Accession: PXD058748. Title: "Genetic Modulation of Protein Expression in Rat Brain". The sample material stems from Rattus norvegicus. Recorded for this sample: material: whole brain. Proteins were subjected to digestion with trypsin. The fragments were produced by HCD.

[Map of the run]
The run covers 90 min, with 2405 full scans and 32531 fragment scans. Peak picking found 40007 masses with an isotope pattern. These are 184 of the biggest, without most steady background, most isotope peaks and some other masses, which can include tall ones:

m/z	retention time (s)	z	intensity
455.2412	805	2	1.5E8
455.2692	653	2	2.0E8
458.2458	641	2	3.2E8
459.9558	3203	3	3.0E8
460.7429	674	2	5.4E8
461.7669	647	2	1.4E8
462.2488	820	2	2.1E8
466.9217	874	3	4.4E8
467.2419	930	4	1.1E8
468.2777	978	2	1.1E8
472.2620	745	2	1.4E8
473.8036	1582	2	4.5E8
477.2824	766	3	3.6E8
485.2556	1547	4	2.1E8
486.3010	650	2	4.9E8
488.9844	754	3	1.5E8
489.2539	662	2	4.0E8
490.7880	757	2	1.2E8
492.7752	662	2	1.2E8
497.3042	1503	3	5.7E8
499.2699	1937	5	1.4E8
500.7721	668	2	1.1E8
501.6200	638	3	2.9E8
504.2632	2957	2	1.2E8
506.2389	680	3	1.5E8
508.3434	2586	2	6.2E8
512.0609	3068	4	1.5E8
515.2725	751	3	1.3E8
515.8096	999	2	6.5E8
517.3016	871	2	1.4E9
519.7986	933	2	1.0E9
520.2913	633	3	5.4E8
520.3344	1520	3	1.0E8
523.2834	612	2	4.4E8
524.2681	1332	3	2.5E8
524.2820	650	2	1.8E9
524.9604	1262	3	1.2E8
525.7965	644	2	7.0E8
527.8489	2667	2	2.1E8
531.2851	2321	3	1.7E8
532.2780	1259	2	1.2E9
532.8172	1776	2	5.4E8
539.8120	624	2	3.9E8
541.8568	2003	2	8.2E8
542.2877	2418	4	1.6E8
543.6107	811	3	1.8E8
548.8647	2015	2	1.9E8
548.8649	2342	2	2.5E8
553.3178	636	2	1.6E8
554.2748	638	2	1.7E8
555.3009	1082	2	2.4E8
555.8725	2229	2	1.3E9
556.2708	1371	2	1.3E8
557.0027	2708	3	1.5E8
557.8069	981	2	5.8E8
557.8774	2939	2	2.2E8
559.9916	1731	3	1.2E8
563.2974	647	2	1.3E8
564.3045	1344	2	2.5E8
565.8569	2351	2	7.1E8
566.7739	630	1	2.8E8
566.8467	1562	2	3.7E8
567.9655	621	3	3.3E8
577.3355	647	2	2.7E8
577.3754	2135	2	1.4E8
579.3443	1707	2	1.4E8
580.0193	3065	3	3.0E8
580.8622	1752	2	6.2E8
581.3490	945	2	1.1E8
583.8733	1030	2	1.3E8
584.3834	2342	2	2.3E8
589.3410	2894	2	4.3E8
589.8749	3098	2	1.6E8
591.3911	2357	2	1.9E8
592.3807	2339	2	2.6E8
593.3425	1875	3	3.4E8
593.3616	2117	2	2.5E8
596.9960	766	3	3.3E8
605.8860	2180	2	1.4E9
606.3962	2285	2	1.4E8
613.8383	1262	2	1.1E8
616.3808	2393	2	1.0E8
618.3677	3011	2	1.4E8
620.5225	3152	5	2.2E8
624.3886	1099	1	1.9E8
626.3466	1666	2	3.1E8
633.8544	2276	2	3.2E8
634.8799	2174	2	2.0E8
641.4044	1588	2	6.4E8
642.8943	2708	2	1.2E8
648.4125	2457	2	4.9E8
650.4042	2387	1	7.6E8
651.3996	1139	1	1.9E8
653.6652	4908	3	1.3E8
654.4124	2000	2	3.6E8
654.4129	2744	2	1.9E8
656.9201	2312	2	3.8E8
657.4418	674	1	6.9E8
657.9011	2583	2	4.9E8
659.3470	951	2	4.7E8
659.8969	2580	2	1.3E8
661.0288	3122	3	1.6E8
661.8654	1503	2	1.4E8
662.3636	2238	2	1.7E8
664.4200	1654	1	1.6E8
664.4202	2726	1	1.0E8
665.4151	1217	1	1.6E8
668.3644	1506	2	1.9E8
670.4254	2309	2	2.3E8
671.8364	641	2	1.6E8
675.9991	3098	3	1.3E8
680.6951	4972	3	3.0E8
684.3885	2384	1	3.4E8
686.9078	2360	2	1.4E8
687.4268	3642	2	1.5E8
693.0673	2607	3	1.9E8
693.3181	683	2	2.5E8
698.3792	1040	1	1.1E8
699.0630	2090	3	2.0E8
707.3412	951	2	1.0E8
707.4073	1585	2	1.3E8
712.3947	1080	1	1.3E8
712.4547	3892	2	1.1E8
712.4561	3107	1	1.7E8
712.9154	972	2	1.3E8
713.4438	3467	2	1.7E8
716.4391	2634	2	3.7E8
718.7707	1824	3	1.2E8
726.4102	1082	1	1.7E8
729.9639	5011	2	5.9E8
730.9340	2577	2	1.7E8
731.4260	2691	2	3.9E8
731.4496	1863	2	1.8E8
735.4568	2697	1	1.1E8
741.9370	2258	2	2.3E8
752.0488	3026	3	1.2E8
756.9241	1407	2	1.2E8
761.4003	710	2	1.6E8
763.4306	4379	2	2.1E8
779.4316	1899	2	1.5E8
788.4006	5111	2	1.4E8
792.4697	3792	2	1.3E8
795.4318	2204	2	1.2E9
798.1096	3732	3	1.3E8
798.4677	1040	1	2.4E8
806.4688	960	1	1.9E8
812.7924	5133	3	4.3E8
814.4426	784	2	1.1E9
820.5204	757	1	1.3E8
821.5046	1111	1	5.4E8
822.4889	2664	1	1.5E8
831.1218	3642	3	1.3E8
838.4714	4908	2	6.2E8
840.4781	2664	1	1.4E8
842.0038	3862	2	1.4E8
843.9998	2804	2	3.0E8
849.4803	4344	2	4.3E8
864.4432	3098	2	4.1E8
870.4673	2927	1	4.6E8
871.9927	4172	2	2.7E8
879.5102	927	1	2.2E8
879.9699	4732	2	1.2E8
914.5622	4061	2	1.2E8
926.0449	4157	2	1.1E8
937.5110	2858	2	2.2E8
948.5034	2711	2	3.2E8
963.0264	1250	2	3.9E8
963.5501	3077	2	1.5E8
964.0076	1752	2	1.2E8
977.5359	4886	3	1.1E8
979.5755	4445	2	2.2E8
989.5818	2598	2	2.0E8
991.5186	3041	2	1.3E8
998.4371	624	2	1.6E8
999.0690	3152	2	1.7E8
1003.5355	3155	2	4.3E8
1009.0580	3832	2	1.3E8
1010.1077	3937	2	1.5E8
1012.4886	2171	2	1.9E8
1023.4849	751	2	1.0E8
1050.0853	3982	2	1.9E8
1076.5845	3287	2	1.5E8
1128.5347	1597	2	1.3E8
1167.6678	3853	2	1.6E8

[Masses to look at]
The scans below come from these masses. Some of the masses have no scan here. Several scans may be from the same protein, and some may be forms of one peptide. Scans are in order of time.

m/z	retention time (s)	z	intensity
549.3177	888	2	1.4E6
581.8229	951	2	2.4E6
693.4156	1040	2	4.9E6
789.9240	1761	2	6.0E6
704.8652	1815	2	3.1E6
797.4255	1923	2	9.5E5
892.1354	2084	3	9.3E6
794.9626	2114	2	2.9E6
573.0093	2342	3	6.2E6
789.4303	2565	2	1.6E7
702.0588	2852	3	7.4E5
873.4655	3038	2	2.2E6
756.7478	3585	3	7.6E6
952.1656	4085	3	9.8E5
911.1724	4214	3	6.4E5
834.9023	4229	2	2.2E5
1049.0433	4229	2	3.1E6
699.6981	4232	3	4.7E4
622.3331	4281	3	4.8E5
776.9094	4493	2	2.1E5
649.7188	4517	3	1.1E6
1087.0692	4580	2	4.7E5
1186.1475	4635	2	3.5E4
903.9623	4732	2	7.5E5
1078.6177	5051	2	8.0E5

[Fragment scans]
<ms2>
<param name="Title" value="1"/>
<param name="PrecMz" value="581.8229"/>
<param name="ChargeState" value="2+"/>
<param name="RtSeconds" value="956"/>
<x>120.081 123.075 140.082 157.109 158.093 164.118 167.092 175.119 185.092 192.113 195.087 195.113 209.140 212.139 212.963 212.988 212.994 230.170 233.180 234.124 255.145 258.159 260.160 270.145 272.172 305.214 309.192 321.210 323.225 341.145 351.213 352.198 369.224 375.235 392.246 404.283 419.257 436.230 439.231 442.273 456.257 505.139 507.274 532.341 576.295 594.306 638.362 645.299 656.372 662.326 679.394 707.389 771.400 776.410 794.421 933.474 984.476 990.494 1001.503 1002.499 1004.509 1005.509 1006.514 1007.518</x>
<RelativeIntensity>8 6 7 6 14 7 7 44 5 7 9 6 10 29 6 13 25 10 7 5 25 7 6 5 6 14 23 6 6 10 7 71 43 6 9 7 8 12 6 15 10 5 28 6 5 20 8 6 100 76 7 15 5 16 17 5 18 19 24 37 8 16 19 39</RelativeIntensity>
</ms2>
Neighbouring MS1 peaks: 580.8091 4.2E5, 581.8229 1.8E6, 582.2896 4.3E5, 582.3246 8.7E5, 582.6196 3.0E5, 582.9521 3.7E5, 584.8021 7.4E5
Top hit: [TMTpro]-SDSLSPPR [99%]
Source protein: LIM and calponin homology domains 1 (Limch1, A0A8I5XVC5)
Peak labels:
y1-18	157.109
y1-17	158.093
y1	175.119
int SP	185.092
int PP	195.113
y2-17	255.145
y2	272.172
intact tag	305.214
y3-18	351.213
y3-17	352.198
y3	369.224
b1	392.246
y4-17	439.231
y4	456.257
b2	507.274
b3-18	576.295
b3	594.306
y6-18	638.362
y6	656.372
a4	679.394
b4	707.389
y7	771.400
b5-18	776.410
b5	794.421

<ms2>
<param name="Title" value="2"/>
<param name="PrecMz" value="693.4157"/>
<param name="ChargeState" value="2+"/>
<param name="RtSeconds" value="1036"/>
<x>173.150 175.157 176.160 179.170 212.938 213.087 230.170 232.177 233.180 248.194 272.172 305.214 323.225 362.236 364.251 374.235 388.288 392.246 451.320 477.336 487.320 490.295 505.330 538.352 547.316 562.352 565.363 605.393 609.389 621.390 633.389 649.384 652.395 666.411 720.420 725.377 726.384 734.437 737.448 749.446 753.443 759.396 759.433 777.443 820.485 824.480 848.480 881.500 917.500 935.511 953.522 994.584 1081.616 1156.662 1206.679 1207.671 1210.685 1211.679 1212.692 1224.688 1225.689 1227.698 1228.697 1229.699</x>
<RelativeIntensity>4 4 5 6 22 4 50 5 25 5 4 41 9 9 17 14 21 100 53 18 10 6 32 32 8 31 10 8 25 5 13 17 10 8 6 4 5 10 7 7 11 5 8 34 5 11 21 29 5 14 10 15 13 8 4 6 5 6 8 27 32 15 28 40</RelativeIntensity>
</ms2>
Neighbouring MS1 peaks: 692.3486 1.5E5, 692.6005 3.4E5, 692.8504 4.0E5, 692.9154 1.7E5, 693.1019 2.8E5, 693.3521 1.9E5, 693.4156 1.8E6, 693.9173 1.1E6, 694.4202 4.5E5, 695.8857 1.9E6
Top hit: [TMTpro]-SLGSQASK[TMTpro] [99%]
Source protein: protein-ribulosamine 3-kinase (Fn3k, D3ZZU8)
Peak labels:
intact tag	305.214
a1	364.251
b1	392.246
y1	451.320
a2	477.336
b2-18	487.320
b2	505.330
y2	538.352
b3	562.352
y3	609.389
a4	621.390
b4	649.384
y4-17	720.420
y4	737.448
a5	749.446
b5-18	759.433
b5	777.443
a6	820.485
y5	824.480
b6	848.480
y6	881.500
b7-18	917.500
b7	935.511
y7	994.584

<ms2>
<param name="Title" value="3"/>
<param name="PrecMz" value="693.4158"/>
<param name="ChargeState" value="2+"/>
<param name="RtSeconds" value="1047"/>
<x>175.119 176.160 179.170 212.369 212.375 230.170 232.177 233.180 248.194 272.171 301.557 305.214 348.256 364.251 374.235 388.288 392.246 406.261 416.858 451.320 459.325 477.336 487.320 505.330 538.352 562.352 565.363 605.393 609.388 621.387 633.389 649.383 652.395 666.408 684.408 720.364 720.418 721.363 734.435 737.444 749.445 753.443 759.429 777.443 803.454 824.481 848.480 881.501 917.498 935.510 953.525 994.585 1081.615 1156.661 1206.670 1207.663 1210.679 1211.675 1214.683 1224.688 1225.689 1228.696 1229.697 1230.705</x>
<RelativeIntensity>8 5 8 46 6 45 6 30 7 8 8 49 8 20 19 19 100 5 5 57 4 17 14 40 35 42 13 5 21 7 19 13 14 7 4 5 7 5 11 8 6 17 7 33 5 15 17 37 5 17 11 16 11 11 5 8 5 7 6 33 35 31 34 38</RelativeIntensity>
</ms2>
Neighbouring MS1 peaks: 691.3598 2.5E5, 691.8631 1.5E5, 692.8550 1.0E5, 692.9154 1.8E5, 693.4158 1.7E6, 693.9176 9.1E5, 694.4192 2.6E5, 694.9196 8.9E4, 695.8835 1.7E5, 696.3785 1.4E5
The same precursor as scan 2 and at about the same time. Shared peaks include that scan's b7, y1, y2, y3, y4, y5, y6 and y7.
Top hit: [TMTpro]-SLGSQASK[TMTpro] [99%]
Source protein: protein-ribulosamine 3-kinase (Fn3k, D3ZZU8)
Peak labels:
intact tag	305.214
a1	364.251
b1	392.246
y1	451.320
a2	477.336
b2-18	487.320
b2	505.330
y2	538.352
b3	562.352
y3	609.388
a4	621.387
b4	649.383
parent-18^2	684.408
y4-17	720.418
y4	737.444
a5	749.445
b5-18	759.429
b5	777.443
y5	824.481
b6	848.480
y6	881.501
b7-18	917.498
b7	935.510
y7	994.585

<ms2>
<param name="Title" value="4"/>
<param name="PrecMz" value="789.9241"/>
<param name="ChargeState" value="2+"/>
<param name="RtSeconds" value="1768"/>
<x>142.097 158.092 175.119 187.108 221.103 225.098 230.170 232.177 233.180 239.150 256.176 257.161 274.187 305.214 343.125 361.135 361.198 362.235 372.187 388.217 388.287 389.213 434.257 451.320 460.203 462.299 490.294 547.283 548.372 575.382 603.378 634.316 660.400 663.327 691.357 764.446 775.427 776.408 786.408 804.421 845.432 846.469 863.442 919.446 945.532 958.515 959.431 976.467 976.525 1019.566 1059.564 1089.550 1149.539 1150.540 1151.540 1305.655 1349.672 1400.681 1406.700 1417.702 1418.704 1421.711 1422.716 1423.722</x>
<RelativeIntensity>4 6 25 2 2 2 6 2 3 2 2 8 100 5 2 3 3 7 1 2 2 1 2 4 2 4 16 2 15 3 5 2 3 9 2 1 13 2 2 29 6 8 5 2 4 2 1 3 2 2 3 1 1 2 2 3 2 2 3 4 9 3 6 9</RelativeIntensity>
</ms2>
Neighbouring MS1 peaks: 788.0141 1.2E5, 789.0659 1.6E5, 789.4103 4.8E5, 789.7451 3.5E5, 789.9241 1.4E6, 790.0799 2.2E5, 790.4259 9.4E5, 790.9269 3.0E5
Top hit: [TMTpro]-GQLGDAVSGTDVR [99%]
Source protein: LIM and calponin homology domains 1 (Limch1, A0A8I5XVC5)
Peak labels:
y1-17	158.092
y1	175.119
int VS	187.108
y2-18	256.176
y2-17	257.161
y2	274.187
intact tag	305.214
int SGTD	361.135
b1	362.235
y3-17	372.187
y3	389.213
a2	462.299
b2	490.294
y5	547.283
a3	575.382
b3	603.378
y6	634.316
b4	660.400
b5	775.427
y8-18	786.408
y8	804.421
b6	846.469
y9	919.446
b7	945.532
y10	976.467
y11	1089.550
b11	1305.655

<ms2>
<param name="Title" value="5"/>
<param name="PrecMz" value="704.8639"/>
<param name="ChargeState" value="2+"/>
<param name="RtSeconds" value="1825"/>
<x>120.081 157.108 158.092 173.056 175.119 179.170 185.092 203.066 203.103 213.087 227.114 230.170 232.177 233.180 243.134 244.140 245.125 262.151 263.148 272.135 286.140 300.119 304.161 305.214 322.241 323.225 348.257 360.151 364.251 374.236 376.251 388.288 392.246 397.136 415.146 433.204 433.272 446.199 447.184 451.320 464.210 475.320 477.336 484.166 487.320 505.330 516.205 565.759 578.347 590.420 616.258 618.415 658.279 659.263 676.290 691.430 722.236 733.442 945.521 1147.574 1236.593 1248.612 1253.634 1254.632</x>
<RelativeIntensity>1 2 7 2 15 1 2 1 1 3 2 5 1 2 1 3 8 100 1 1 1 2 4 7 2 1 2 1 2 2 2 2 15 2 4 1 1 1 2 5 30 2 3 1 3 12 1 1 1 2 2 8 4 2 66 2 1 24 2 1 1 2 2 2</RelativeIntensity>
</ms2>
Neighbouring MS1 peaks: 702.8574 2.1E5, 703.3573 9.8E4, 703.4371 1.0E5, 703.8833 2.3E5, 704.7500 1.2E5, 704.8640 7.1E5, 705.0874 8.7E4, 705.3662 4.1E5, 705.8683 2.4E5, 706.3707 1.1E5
Top hit: [TMTpro]-SLIDPDSDSR [99%]
Source protein: NEDD4-like E3 ubiquitin-protein ligase WWP1 (Wwp1, F7FIK1)
Peak labels:
y1-18	157.108
y1-17	158.092
y1	175.119
int DP-28	185.092
int DS	203.066
int DP	213.087
y2-18	244.140
y2-17	245.125
y2	262.151
int PDS	300.119
intact tag	305.214
y3-17	360.151
a1	364.251
b1	392.246
int DPDS	415.146
y4-18	446.199
y4-17	447.184
y4	464.210
a2	477.336
b2-18	487.320
b2	505.330
a3	590.420
b3	618.415
y6-18	658.279
y6-17	659.263
y6	676.290
b4	733.442
b6	945.521
b8	1147.574

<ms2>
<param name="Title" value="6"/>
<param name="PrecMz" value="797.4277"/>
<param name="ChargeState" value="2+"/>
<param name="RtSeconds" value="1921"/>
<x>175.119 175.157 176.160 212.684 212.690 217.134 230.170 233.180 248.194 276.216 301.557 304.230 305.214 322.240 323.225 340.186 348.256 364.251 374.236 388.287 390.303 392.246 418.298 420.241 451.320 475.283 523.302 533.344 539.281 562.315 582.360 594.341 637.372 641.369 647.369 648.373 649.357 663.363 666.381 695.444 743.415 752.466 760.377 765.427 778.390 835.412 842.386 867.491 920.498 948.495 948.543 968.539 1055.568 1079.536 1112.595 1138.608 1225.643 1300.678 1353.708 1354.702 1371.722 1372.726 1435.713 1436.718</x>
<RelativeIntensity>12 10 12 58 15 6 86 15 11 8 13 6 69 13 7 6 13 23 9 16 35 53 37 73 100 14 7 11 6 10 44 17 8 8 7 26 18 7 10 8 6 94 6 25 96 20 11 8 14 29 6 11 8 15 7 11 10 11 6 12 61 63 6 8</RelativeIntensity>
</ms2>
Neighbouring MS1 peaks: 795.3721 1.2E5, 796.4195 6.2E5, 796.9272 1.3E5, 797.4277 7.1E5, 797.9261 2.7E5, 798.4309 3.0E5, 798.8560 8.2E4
Top hit: [TMTpro]-SM[Oxidation]STDGLMK[TMTpro] [99%]
Source protein: Citrate synthase, mitochondrial (Cs, Q8VHF5)
Peak labels:
intact tag	305.214
a1	364.251
b1	392.246
y1	451.320
b2-64	475.283
b2	539.281
b3-64	562.315
y2	582.360
b4-64	663.363
y3	695.444
y4	752.466
parent-64^2	765.427
b5-64	778.390
b6-64	835.412
b5	842.386
y5	867.491
b7-64	948.495
y6	968.539
y7	1055.568
b8-64	1079.536
y8-64	1138.608

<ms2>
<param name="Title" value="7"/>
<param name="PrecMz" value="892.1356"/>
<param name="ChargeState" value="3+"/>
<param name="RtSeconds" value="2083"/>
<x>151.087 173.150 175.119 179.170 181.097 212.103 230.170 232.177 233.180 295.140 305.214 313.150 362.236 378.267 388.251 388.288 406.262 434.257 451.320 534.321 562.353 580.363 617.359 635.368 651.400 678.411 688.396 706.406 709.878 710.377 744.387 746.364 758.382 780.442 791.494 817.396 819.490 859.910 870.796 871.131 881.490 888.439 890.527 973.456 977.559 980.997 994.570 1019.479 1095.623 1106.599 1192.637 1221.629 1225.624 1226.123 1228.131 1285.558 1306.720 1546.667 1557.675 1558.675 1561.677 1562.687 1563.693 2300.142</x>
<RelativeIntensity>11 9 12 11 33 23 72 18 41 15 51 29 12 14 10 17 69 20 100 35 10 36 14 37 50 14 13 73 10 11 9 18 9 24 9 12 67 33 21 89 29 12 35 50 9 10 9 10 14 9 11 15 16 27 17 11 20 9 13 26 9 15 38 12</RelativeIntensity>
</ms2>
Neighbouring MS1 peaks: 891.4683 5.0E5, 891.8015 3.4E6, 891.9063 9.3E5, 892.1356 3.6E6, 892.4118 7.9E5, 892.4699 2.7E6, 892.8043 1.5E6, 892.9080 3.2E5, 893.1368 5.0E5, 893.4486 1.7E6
Top hit: [TMTpro]-TQTAIASEDM[Oxidation]PNTLTEAEK[TMTpro] [90%]
Source protein: Spectrin beta chain (Sptbn1, A6JQC5)
Peak labels:
int PN	212.103
int PNT-18	295.140
intact tag	305.214
int PNT	313.150
a1	378.267
b1	406.262
y1	451.320
b2	534.321
y2-18	562.353
y2	580.363
b3-18	617.359
b3	635.368
y3	651.400
a4	678.411
b4-18	688.396
b4	706.406
y4	780.442
a5	791.494
b5	819.490
parent-64^3	870.796
y5	881.490
b6	890.527
b7	977.559
y6	994.570
y7	1095.623
b8	1106.599
y8-17	1192.637
b9	1221.629
y9	1306.720

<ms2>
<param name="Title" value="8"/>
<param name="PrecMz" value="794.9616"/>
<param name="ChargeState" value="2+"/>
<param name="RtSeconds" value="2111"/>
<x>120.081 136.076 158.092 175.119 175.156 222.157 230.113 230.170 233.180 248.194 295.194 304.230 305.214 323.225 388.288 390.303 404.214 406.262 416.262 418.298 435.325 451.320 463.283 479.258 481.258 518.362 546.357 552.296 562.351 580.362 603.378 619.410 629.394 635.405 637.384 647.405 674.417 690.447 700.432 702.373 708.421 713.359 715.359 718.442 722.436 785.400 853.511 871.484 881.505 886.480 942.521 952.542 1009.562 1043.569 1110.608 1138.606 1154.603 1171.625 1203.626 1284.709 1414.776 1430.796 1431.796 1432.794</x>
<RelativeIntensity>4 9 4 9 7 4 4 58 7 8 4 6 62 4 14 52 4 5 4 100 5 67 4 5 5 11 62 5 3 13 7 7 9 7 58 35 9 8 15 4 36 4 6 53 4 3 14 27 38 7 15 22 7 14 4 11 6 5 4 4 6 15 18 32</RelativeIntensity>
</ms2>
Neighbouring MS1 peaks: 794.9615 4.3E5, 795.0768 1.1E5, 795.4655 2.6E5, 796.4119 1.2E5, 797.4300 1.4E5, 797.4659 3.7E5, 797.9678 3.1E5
Top hit: [TMTpro]-LQTAYAGEK[TMTpro] [99%]
Source protein: Spectrin beta chain (LOC314251, A6HCB4)
Peak labels:
imm(Y)	136.076
int QT	230.113
intact tag	305.214
a1	390.303
b1	418.298
y1	451.320
a2	518.362
b2	546.357
y2-18	562.351
y2	580.362
a3	619.410
b3-18	629.394
y3	637.384
b3	647.405
a4	690.447
b4-18	700.432
y4	708.421
b4	718.442
a5	853.511
y5	871.484
b5	881.505
y6	942.521
b6	952.542
b7	1009.562
y7	1043.569
a8	1110.608
b8	1138.606
y8-17	1154.603
y8	1171.625

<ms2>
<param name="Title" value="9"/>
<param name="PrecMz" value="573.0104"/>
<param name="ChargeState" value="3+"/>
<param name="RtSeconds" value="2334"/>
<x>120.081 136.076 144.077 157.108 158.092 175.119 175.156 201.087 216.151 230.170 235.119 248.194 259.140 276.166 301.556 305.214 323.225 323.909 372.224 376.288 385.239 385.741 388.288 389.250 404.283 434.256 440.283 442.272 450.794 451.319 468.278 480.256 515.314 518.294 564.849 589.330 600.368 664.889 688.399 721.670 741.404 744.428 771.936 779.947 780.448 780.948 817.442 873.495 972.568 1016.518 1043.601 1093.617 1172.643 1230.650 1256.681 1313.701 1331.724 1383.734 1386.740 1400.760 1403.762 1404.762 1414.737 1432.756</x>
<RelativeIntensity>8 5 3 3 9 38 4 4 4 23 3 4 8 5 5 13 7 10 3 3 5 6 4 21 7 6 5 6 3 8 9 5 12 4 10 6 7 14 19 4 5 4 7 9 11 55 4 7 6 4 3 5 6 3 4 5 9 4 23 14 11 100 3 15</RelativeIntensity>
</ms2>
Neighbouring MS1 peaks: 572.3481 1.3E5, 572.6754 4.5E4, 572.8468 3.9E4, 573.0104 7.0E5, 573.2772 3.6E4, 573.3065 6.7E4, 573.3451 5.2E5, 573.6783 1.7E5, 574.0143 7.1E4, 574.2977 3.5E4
Top hit: [TMTpro]-YK[TMTpro]EVAELTR [99%]
Source protein: Spectrin beta chain (Sptbn1, A6JQC5)
Peak labels:
imm(Y)	136.076
y1-18	157.108
y1-17	158.092
y1	175.119
y2-17	259.140
y2	276.166
intact tag	305.214
y3-17	372.224
y3	389.250
a1	440.283
b2^2	450.794
b1	468.278
b3^2	515.314
y4	518.294
b4^2	564.849
y5	589.330
b5^2	600.368
b6^2	664.889
y6	688.399
y7	817.442

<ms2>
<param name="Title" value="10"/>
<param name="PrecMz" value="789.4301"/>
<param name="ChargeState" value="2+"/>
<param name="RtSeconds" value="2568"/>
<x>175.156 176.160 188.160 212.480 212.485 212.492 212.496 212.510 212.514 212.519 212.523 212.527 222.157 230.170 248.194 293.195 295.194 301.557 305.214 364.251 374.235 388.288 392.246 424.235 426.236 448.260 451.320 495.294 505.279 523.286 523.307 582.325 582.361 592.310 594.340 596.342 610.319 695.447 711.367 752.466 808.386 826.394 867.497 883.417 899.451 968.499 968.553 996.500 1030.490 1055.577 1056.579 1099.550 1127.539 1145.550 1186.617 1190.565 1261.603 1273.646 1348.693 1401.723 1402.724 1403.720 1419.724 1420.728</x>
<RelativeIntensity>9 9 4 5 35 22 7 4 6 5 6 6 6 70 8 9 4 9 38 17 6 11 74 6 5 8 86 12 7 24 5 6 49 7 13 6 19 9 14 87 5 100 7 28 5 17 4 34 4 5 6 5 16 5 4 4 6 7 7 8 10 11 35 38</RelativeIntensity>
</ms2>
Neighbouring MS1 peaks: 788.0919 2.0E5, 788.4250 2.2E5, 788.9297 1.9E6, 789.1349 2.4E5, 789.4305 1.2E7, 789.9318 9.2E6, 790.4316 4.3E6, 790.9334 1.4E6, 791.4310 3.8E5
Compared with scan 6, the neutral mass is about 16.00 Da lighter. Recurring here: that scan's b1, y1, y2, y3, y4, y5 and y7. Moved by the same mass: that scan's b2 to 523.286, b5 to 826.394.
Top hit: [TMTpro]-SMSTDGLMK[TMTpro] [99%]
Source protein: Citrate synthase, mitochondrial (Cs, Q8VHF5)
Peak labels:
intact tag	305.214
a1	364.251
b1	392.246
y1	451.320
a2	495.294
b2-18	505.279
b2	523.286
a3	582.325
y2	582.361
b3-18	592.310
b3	610.319
y3	695.447
b4	711.367
y4	752.466
b5-18	808.386
b5	826.394
y5	867.497
b6	883.417
a7	968.499
b7	996.500
y7	1055.577
y7+i	1056.579
a8	1099.550
b8	1127.539
y8	1186.617

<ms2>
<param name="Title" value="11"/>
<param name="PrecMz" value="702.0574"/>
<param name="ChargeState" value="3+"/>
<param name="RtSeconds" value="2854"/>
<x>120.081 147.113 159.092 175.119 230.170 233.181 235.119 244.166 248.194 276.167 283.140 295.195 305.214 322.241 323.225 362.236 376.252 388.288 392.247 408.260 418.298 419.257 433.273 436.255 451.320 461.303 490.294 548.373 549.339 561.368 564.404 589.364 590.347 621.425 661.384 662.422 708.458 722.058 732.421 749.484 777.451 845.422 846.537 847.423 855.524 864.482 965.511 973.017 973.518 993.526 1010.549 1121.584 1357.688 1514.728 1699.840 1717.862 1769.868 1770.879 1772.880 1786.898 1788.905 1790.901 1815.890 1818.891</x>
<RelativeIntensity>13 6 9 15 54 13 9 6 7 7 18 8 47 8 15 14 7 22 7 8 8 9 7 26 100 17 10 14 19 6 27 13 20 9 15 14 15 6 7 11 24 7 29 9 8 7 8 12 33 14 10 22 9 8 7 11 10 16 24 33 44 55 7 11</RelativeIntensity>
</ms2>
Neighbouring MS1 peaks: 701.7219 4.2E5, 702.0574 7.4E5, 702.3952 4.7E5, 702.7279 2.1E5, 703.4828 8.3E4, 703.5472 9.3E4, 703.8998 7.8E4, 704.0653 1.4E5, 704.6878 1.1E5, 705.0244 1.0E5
Top hit: [TMTpro]-MLLDSEQHPGQLK[TMTpro] [90%]
Source protein: Pyrroline-5-carboxylate reductase (Pycr1, A0ABK0LMJ1)
Peak labels:
int PGQ	283.140
intact tag	305.214
a1	408.260
b1	436.255
y1	451.320
b2	549.339
y2	564.404
b3	662.422
y4	749.484
b4	777.451
y5	846.537
b5	864.482
b6	993.526
b7	1121.584

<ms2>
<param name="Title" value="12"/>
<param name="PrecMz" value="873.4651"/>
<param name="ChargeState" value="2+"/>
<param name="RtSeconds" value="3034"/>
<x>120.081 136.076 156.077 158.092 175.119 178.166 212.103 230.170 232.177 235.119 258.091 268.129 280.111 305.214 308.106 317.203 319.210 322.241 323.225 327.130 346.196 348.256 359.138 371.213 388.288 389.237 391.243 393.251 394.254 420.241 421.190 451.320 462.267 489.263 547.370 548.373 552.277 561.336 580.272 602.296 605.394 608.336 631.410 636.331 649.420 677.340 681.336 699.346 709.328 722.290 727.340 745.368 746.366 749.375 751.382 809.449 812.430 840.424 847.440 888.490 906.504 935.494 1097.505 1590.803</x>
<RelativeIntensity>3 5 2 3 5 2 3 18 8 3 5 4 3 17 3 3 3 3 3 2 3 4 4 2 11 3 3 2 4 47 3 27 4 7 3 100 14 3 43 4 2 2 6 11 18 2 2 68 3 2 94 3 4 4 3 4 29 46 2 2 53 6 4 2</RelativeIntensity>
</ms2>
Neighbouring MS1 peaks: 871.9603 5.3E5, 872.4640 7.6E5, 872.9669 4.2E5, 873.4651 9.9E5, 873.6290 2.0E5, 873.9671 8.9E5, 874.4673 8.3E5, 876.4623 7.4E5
Top hit: [TMTpro]-DC[Carbamidomethyl]FIPC[Carbamidomethyl]TPK[TMTpro] [99%]
Source protein: C-1-tetrahydrofolate synthase, cytoplasmic (Mthfd1, P27653)
Peak labels:
imm(F)	120.081
int PC[Carbamidomethyl]	258.091
int C[Carbamidomethyl]F-28	280.111
intact tag	305.214
int C[Carbamidomethyl]F	308.106
int PC[Carbamidomethyl]T	359.138
b1	420.241
int C[Carbamidomethyl]FI	421.190
y1	451.320
y2	548.373
a2	552.277
b2	580.272
y3-18	631.410
y3	649.420
a3	699.346
b3-18	709.328
b3	727.340
y4	809.449
a4	812.430
b4	840.424
y5-18	888.490
y5	906.504
b6	1097.505

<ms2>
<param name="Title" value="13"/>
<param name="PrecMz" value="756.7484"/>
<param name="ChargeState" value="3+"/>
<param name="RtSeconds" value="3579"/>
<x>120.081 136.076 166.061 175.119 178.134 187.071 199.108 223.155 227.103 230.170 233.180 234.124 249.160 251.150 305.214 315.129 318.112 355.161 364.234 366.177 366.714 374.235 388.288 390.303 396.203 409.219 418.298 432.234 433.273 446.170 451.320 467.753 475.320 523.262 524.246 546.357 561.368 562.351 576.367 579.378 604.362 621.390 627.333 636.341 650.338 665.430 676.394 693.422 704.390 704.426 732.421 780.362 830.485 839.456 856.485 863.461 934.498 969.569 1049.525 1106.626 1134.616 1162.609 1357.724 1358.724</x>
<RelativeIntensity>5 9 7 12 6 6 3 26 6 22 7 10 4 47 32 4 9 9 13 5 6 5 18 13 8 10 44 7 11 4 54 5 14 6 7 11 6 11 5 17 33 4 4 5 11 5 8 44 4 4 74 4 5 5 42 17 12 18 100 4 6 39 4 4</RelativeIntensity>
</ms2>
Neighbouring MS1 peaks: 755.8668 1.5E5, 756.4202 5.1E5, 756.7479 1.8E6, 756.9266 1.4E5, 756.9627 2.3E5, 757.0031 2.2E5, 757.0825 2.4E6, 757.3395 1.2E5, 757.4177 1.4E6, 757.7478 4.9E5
Top hit: [TMTpro]-LGEQMADLHLYNQK[TMTpro] [99%]
Source protein: protein-ribulosamine 3-kinase (Fn3k, D3ZZU8)
Peak labels:
imm(Y)	136.076
int GE	187.071
int LH-28	223.155
int LH	251.150
intact tag	305.214
int GEQ	315.129
int MAD	318.112
int LHL	364.234
int DLH	366.177
a1	390.303
b1	418.298
int GEQM	446.170
y1	451.320
b2	475.320
y2-18	561.368
y2-17	562.351
a3	576.367
y2	579.378
b3	604.362
b9^2	650.338
y3-17	676.394
y3	693.422
a4	704.426
b4	732.421
y4-17	839.456
y4	856.485
b5	863.461
b6	934.498
y5	969.569
b7	1049.525
y6	1106.626
parent^2	1134.616
b8	1162.609

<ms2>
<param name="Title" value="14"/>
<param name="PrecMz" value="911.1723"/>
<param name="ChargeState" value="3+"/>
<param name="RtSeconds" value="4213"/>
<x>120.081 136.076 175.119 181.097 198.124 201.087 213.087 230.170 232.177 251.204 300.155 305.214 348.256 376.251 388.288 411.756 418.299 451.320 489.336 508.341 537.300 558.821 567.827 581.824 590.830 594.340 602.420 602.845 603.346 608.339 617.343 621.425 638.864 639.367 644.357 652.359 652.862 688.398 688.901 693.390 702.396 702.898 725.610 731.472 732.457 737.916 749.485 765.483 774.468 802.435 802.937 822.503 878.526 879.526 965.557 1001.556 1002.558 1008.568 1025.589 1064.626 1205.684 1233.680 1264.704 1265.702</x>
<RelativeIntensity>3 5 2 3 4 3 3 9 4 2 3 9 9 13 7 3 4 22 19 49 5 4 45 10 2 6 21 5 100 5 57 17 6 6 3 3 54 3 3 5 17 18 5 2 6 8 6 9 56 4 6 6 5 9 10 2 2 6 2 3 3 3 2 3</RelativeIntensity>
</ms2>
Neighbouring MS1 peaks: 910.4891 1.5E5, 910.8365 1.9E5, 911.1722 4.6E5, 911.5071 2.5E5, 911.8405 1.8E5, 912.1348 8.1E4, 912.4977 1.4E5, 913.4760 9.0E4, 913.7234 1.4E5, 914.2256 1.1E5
Top hit: [TMTpro]-ALIYGGEM[Oxidation]AAAVAEVSEQLGK[TMTpro] [90%]
Source protein: Long-chain fatty acid transport protein 1 (Slc27a1, P97849)
Peak labels:
imm(Y)	136.076
int VAE	300.155
intact tag	305.214
a1	348.256
b1	376.251
y1	451.320
b2	489.336
y2	508.341
b3	602.420
y3	621.425
y4-18	731.472
y4-17	732.457
y4	749.485
b4	765.483
b5	822.503
y5	878.526
b6	879.526
y6	965.557
b7	1008.568
y7	1064.626
b10-64	1233.680
y9	1264.704
y9+i	1265.702

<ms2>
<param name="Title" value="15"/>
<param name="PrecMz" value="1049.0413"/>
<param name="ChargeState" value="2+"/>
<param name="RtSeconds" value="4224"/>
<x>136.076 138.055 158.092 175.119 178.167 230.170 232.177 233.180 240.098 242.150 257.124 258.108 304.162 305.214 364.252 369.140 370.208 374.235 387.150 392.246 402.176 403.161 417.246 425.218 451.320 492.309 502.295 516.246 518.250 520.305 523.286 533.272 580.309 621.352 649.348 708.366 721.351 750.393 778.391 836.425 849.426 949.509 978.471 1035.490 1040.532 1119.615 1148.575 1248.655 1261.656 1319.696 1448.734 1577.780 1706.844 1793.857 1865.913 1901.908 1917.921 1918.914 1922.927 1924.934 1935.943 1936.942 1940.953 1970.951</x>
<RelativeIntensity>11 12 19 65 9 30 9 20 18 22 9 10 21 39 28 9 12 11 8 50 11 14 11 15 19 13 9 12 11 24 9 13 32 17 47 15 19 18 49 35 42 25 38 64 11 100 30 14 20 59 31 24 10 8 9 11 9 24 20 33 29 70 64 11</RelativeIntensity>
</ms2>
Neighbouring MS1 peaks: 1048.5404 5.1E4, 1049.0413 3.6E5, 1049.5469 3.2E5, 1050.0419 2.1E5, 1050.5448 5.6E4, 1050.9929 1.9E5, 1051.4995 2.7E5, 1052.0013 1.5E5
Top hit: [TMTpro]-SQEEAEGILQQYIER [99%]
Source protein: LIM and calponin homology domains 1 (Limch1, A0A8I5XVC5)
Peak labels:
imm(Y)	136.076
y1-17	158.092
y1	175.119
int QE-18	240.098
int LQ	242.150
int QQ	257.124
int QE	258.108
y2	304.162
intact tag	305.214
a1	364.252
int QEE-18	369.140
int LQQ	370.208
int QEE	387.150
b1	392.246
y3	417.246
a2	492.309
b2-18	502.295
b2	520.305
y8-17^2	523.286
int LQQY	533.272
y4	580.309
a3	621.352
b3	649.348
y5	708.366
a4	750.393
b4	778.391
y6	836.425
b5	849.426
y7	949.509
b6	978.471
b7	1035.490
parent-17^2	1040.532
y9	1119.615
b8	1148.575
y10	1248.655
b9	1261.656
y11	1319.696
y12	1448.734
y13	1577.780

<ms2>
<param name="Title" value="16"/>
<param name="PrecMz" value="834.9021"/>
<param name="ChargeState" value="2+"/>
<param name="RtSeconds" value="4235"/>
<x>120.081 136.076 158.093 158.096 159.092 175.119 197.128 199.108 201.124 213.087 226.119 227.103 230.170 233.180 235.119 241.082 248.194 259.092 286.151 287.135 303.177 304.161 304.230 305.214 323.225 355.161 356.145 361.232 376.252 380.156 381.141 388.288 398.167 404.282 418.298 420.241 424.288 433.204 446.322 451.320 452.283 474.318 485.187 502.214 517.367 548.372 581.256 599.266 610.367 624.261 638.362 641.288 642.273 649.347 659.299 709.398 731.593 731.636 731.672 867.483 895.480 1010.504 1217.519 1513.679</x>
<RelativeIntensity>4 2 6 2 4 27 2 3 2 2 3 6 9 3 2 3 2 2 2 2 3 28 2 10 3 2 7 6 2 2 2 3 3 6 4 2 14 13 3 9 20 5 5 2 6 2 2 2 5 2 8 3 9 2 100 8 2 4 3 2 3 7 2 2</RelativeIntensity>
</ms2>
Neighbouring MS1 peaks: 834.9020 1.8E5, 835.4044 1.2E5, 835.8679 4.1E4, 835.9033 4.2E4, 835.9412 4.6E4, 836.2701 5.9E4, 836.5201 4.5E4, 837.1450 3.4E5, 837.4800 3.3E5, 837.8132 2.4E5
Top hit: [TMTpro]-FWAWDPEEER [99%]
Source protein: LIM and calponin homology domains 1 (Limch1, A0A8I5XVC5)
Peak labels:
imm(F)	120.081
y1-17	158.093
imm(W)	159.092
y1	175.119
int PE-28	199.108
int DP	213.087
int PE	227.103
int EE-18	241.082
int EE	259.092
y2-18	286.151
y2-17	287.135
y2	304.161
intact tag	305.214
int PEE	356.145
a1	424.288
y3	433.204
b1	452.283
int PEEE	485.187
a2	610.367
b2	638.362
y5-18	641.288
y5-17	642.273
y5	659.299
b3	709.398
a4	867.483
b4	895.480
b5	1010.504
y9	1217.519

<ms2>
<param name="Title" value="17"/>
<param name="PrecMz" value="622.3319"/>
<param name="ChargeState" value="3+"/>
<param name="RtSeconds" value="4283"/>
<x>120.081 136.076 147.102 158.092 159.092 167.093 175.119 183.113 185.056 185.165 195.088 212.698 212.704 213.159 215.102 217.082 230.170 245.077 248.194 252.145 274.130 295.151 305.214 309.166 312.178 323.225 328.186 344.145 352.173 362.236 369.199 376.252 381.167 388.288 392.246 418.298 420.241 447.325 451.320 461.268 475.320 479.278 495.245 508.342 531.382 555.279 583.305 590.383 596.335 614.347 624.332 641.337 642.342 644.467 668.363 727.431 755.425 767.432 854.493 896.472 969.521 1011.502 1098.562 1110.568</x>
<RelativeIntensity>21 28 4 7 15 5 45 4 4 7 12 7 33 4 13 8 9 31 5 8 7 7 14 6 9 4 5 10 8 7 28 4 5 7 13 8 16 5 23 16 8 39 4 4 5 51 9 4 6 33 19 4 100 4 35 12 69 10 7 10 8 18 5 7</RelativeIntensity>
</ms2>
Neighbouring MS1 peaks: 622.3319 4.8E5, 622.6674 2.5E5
Top hit: [TMTpro]-SSYLVDEVLWGHR [99%]
Source protein: G protein-activated inward rectifier potassium channel 3 (Kcnj9, Q63511)
Peak labels:
imm(Y)	136.076
y1-17	158.092
imm(W)	159.092
int GH-28	167.093
y1	175.119
int LV-28	185.165
int GH	195.088
int LV	213.159
int VD	215.102
int DE-28	217.082
int DE	245.077
y2-17	295.151
intact tag	305.214
y2	312.178
int LVD	328.186
int VDE	344.145
y3-17	352.173
y3	369.199
int WGH	381.167
b1	392.246
b2-18	461.268
b2	479.278
y4	555.279
a3	614.347
b3-18	624.332
b3	642.342
y5	668.363
a4	727.431
b4	755.425
y6	767.432
b5	854.493
y7	896.472
b6	969.521
y8	1011.502
b7	1098.562
y9	1110.568

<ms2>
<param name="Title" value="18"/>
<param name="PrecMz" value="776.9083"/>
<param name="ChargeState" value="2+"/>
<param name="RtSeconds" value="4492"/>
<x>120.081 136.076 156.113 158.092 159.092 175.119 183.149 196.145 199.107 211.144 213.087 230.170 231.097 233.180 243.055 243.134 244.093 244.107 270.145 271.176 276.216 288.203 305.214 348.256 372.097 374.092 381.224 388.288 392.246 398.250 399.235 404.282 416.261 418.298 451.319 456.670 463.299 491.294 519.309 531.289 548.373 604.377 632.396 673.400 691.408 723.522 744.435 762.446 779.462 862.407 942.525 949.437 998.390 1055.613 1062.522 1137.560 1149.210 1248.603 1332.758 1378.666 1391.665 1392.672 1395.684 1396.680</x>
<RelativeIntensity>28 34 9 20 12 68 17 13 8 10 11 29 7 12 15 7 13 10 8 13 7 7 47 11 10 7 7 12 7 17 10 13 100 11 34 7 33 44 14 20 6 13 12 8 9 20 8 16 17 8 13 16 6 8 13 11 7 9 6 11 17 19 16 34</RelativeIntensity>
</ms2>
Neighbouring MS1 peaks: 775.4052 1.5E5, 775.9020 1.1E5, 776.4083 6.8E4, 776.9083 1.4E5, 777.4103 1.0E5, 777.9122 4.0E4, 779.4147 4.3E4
Top hit: [TMTpro]-WISAMEDQLR [99%]
Source protein: Spectrin beta chain (LOC314251, A6HCB4)
Peak labels:
y1-17	158.092
imm(W)	159.092
y1	175.119
int DQ	244.093
y2-17	271.176
y2	288.203
intact tag	305.214
y3-18	398.250
y3-17	399.235
y3	416.261
a1	463.299
b1	491.294
y4	531.289
b2	604.377
b3-18	673.400
b3	691.408
b4-18	744.435
b4	762.446
y7	862.407
y8	949.437
y9	1062.522
b7	1137.560

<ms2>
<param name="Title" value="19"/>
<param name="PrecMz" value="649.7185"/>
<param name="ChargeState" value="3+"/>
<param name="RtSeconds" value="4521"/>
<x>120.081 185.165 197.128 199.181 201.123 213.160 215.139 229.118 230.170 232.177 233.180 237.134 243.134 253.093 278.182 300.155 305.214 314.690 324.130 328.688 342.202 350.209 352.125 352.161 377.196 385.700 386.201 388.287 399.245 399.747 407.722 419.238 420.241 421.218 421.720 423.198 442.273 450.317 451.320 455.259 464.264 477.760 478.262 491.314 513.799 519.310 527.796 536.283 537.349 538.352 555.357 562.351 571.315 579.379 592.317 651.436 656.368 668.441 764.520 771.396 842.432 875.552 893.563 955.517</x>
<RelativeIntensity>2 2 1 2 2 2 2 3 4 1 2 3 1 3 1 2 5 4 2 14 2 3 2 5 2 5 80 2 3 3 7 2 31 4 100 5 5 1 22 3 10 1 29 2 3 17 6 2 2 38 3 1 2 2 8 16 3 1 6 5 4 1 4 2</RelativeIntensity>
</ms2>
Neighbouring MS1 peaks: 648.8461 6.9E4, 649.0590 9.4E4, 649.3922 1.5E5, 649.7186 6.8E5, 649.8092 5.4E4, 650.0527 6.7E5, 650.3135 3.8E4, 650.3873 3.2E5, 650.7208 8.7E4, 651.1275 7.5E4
Top hit: [TMTpro]-DVHDALVEIISK[TMTpro] [99%]
Source protein: Methionine synthase reductase (Mtrr, Q498R1)
Peak labels:
int LV-28	185.165
int IS	201.123
int LV	213.160
int EI-28	215.139
int VE	229.118
int VH	237.134
int EI	243.134
int HD	253.093
int DAL	300.155
intact tag	305.214
int HDA	324.130
b3^2	328.688
int LVE	342.202
int VHD	352.161
b4-18^2	377.196
b4^2	386.201
b1	420.241
b5^2	421.720
int VHDA	423.198
y1	451.320
b6^2	478.262
a2	491.314
b2	519.310
b7^2	527.796
y2	538.352
b8^2	592.317
y3	651.436
b3	656.368
y4	764.520
b4	771.396
b5	842.432
y5-18	875.552
y5	893.563
b6	955.517

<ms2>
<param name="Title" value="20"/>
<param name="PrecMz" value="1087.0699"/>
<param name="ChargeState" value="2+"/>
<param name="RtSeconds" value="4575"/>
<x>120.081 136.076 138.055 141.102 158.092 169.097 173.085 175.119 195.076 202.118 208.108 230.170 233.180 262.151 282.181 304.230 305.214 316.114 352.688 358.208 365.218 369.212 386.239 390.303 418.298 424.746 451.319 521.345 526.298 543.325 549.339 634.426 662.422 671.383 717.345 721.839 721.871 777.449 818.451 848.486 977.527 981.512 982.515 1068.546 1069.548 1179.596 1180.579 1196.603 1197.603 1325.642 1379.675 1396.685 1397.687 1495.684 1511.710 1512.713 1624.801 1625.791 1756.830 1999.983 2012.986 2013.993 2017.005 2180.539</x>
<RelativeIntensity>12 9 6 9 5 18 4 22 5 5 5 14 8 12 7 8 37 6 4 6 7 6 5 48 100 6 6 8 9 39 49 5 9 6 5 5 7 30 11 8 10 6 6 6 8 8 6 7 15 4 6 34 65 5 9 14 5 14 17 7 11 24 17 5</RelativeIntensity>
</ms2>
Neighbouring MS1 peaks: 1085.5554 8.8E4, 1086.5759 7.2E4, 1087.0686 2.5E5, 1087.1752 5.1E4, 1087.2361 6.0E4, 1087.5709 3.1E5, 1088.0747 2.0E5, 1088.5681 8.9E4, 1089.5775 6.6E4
Top hit: [TMTpro]-LMIDAEQSYFQPAISR [99%]
Source protein: Proline dehydrogenase (Prodh, F1MAR6)
Peak labels:
imm(F)	120.081
imm(Y)	136.076
int PA-28	141.102
y1-17	158.092
int PA	169.097
y1	175.119
y2	262.151
int PAI	282.181
intact tag	305.214
int DAE	316.114
y3-17	358.208
int PAIS	369.212
a1	390.303
b1	418.298
a2	521.345
y5-17	526.298
y5	543.325
b2	549.339
a3	634.426
b3	662.422
y6	671.383
b4	777.449
y7	818.451
b5	848.486
b6	977.527
y8	981.512
y8+i	982.515
y9	1068.546
y9+i	1069.548
y10	1196.603
y11	1325.642
y12	1396.685
y13	1511.710
y13+i	1512.713
y14	1624.801

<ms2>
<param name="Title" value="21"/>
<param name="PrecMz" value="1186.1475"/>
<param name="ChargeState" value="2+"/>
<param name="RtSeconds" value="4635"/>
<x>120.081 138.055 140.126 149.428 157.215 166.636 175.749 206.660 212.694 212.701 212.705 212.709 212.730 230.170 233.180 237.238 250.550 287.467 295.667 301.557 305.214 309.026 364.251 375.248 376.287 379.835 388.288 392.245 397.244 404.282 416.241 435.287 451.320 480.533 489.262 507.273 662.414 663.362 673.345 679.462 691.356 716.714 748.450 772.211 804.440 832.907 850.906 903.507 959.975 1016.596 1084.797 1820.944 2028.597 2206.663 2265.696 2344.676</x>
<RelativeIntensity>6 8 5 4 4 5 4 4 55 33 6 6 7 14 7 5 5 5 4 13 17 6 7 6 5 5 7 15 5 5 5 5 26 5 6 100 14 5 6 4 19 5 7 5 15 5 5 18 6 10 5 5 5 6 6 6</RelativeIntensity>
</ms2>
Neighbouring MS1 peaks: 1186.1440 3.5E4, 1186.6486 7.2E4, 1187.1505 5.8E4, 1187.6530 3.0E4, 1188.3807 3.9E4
Top hit: [TMTpro]-SDPSIVLLLQC[Carbamidomethyl]DM[Oxidation]QK[TMTpro] [99%]
Source protein: Hippocalcin-like protein 4 (Hpcal4, P35332)
Peak labels:
intact tag	305.214
a1	364.251
b1	392.245
int PSIV	397.244
y1	451.320
b2-18	489.262
b2	507.273
y3-64	662.414
a4	663.362
b4-18	673.345
b4	691.356
b5	804.440
b6	903.507
b7	1016.596

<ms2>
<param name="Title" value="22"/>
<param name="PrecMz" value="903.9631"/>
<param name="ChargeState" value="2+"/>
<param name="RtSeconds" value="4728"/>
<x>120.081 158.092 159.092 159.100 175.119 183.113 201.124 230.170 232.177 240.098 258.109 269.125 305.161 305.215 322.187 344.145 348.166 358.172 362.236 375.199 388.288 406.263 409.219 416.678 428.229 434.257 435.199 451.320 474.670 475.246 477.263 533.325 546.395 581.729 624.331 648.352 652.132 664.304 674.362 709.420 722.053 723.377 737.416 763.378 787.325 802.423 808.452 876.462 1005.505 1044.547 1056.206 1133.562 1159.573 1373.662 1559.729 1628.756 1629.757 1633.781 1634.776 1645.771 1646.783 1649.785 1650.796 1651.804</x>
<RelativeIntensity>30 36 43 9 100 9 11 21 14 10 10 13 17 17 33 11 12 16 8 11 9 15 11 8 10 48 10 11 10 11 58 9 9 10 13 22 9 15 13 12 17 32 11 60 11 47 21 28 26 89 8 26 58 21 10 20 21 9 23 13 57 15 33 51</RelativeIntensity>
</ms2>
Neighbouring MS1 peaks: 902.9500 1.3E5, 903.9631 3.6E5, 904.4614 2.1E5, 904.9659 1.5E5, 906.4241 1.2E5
Top hit: [TMTpro]-EVDDLEQWIAER [99%]
Source protein: Spectrin beta chain (Sptbn1, A6JQC5)
Peak labels:
y1-17	158.092
imm(W)	159.092
y1	175.119
int EQ-18	240.098
int EQ	258.109
intact tag	305.215
int DDL	344.145
y3-17	358.172
y3	375.199
a1	406.263
int QWI	428.229
b1	434.257
b2	533.325
b3	648.352
y5	674.362
b4	763.378
y6	802.423
b5	876.462
b6	1005.505
y8	1044.547
b7	1133.562
y9	1159.573
y11	1373.662

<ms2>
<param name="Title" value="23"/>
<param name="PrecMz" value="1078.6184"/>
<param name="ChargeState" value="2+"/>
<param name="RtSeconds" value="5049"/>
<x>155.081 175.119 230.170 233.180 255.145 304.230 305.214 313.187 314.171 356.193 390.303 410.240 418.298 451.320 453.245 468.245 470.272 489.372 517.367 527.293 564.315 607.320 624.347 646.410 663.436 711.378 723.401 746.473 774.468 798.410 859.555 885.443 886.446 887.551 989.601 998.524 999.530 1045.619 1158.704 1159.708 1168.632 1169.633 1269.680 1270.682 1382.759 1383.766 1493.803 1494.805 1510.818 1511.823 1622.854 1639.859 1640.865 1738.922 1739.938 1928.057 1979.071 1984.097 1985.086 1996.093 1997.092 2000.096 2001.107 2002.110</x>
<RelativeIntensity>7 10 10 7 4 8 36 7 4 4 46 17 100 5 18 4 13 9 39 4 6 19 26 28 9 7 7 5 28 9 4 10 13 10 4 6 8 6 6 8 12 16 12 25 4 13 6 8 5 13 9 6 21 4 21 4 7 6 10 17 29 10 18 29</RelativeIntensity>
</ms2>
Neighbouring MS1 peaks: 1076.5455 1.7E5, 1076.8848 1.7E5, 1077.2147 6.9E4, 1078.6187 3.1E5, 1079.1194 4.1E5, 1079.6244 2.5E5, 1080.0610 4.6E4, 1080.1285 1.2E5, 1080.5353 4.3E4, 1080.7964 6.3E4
Top hit: [TMTpro]-LVEQLTGLISSSPGPPTR [99%]
Source protein: HEAT repeat containing 5B (Heatr5b, A0ABK0LGW6)
Peak labels:
int PG	155.081
y1	175.119
intact tag	305.214
y3-17	356.193
a1	390.303
b1	418.298
y4-17	453.245
y4	470.272
a2	489.372
b2	517.367
y5	527.293
y6-17	607.320
y6	624.347
b3	646.410
y7	711.378
a4	746.473
b4	774.468
y8	798.410
a5	859.555
y9	885.443
b5	887.551
y10	998.524
b7	1045.619
b8	1158.704
y12	1168.632
y12+i	1169.633
y13	1269.680
y14	1382.759
y15-17	1493.803
y15-17+i	1494.805
y15	1510.818
y16	1639.859
y17	1738.922

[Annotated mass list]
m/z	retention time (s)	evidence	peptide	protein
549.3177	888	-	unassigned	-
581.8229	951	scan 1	[TMTpro]-SDSLSPPR	Limch1
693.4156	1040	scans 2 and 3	[TMTpro]-SLGSQASK[TMTpro]	Fn3k
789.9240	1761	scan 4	[TMTpro]-GQLGDAVSGTDVR	Limch1
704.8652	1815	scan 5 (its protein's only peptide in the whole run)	[TMTpro]-SLIDPDSDSR	Wwp1 (rests on one peptide)
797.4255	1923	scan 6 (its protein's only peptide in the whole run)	[TMTpro]-SM[Oxidation]STDGLMK[TMTpro]	Cs (rests on one peptide)
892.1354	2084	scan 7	[TMTpro]-TQTAIASEDM[Oxidation]PNTLTEAEK[TMTpro]	Sptbn1
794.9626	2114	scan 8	[TMTpro]-LQTAYAGEK[TMTpro]	Spectrin beta chain (A6HCB4)
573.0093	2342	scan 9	[TMTpro]-YK[TMTpro]EVAELTR	Sptbn1
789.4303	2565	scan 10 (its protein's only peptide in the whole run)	[TMTpro]-SMSTDGLMK[TMTpro]	Cs (rests on one peptide)
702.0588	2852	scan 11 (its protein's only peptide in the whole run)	[TMTpro]-MLLDSEQHPGQLK[TMTpro]	Pycr1 (rests on one peptide)
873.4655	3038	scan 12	[TMTpro]-DC[Carbamidomethyl]FIPC[Carbamidomethyl]TPK[TMTpro]	Mthfd1
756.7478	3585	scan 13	[TMTpro]-LGEQMADLHLYNQK[TMTpro]	Fn3k
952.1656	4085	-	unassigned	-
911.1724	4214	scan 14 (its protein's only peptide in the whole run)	[TMTpro]-ALIYGGEM[Oxidation]AAAVAEVSEQLGK[TMTpro]	Slc27a1 (rests on one peptide)
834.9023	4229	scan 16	[TMTpro]-FWAWDPEEER	Limch1
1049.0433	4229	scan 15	[TMTpro]-SQEEAEGILQQYIER	Limch1
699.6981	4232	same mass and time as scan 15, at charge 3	[TMTpro]-SQEEAEGILQQYIER	Limch1
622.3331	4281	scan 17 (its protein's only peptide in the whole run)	[TMTpro]-SSYLVDEVLWGHR	Kcnj9 (rests on one peptide)
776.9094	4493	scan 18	[TMTpro]-WISAMEDQLR	Spectrin beta chain (A6HCB4)
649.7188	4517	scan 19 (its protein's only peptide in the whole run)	[TMTpro]-DVHDALVEIISK[TMTpro]	Mtrr (rests on one peptide)
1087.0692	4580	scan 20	[TMTpro]-LMIDAEQSYFQPAISR	Prodh
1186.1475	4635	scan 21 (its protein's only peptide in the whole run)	[TMTpro]-SDPSIVLLLQC[Carbamidomethyl]DM[Oxidation]QK[TMTpro]	Hpcal4 (rests on one peptide)
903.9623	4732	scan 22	[TMTpro]-EVDDLEQWIAER	Sptbn1
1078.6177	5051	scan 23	[TMTpro]-LVEQLTGLISSSPGPPTR	Heatr5b

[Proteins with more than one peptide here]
- Scans 1, 4, 15 and 16: 4 peptides of LIM and calponin homology domains 1 (Limch1, A0A8I5XVC5). These scans cover residues 188-195, 885-899, 1239-1248 and 1525-1537 of its 1561 residues.
- Scans 2, 3 and 13: 2 peptides of protein-ribulosamine 3-kinase (Fn3k, D3ZZU8). These scans cover residues 95-116 of its 309 residues.
- Scans 7, 9 and 22: 3 peptides of Spectrin beta chain (Sptbn1, A6JQC5). These scans cover residues 831-839, 1081-1099 and 1706-1717 of its 2363 residues.
- Scans 8 and 18: 2 peptides of Spectrin beta chain (LOC314251, A6HCB4). These scans cover residues 1394-1403 and 1872-1880 of its 2347 residues.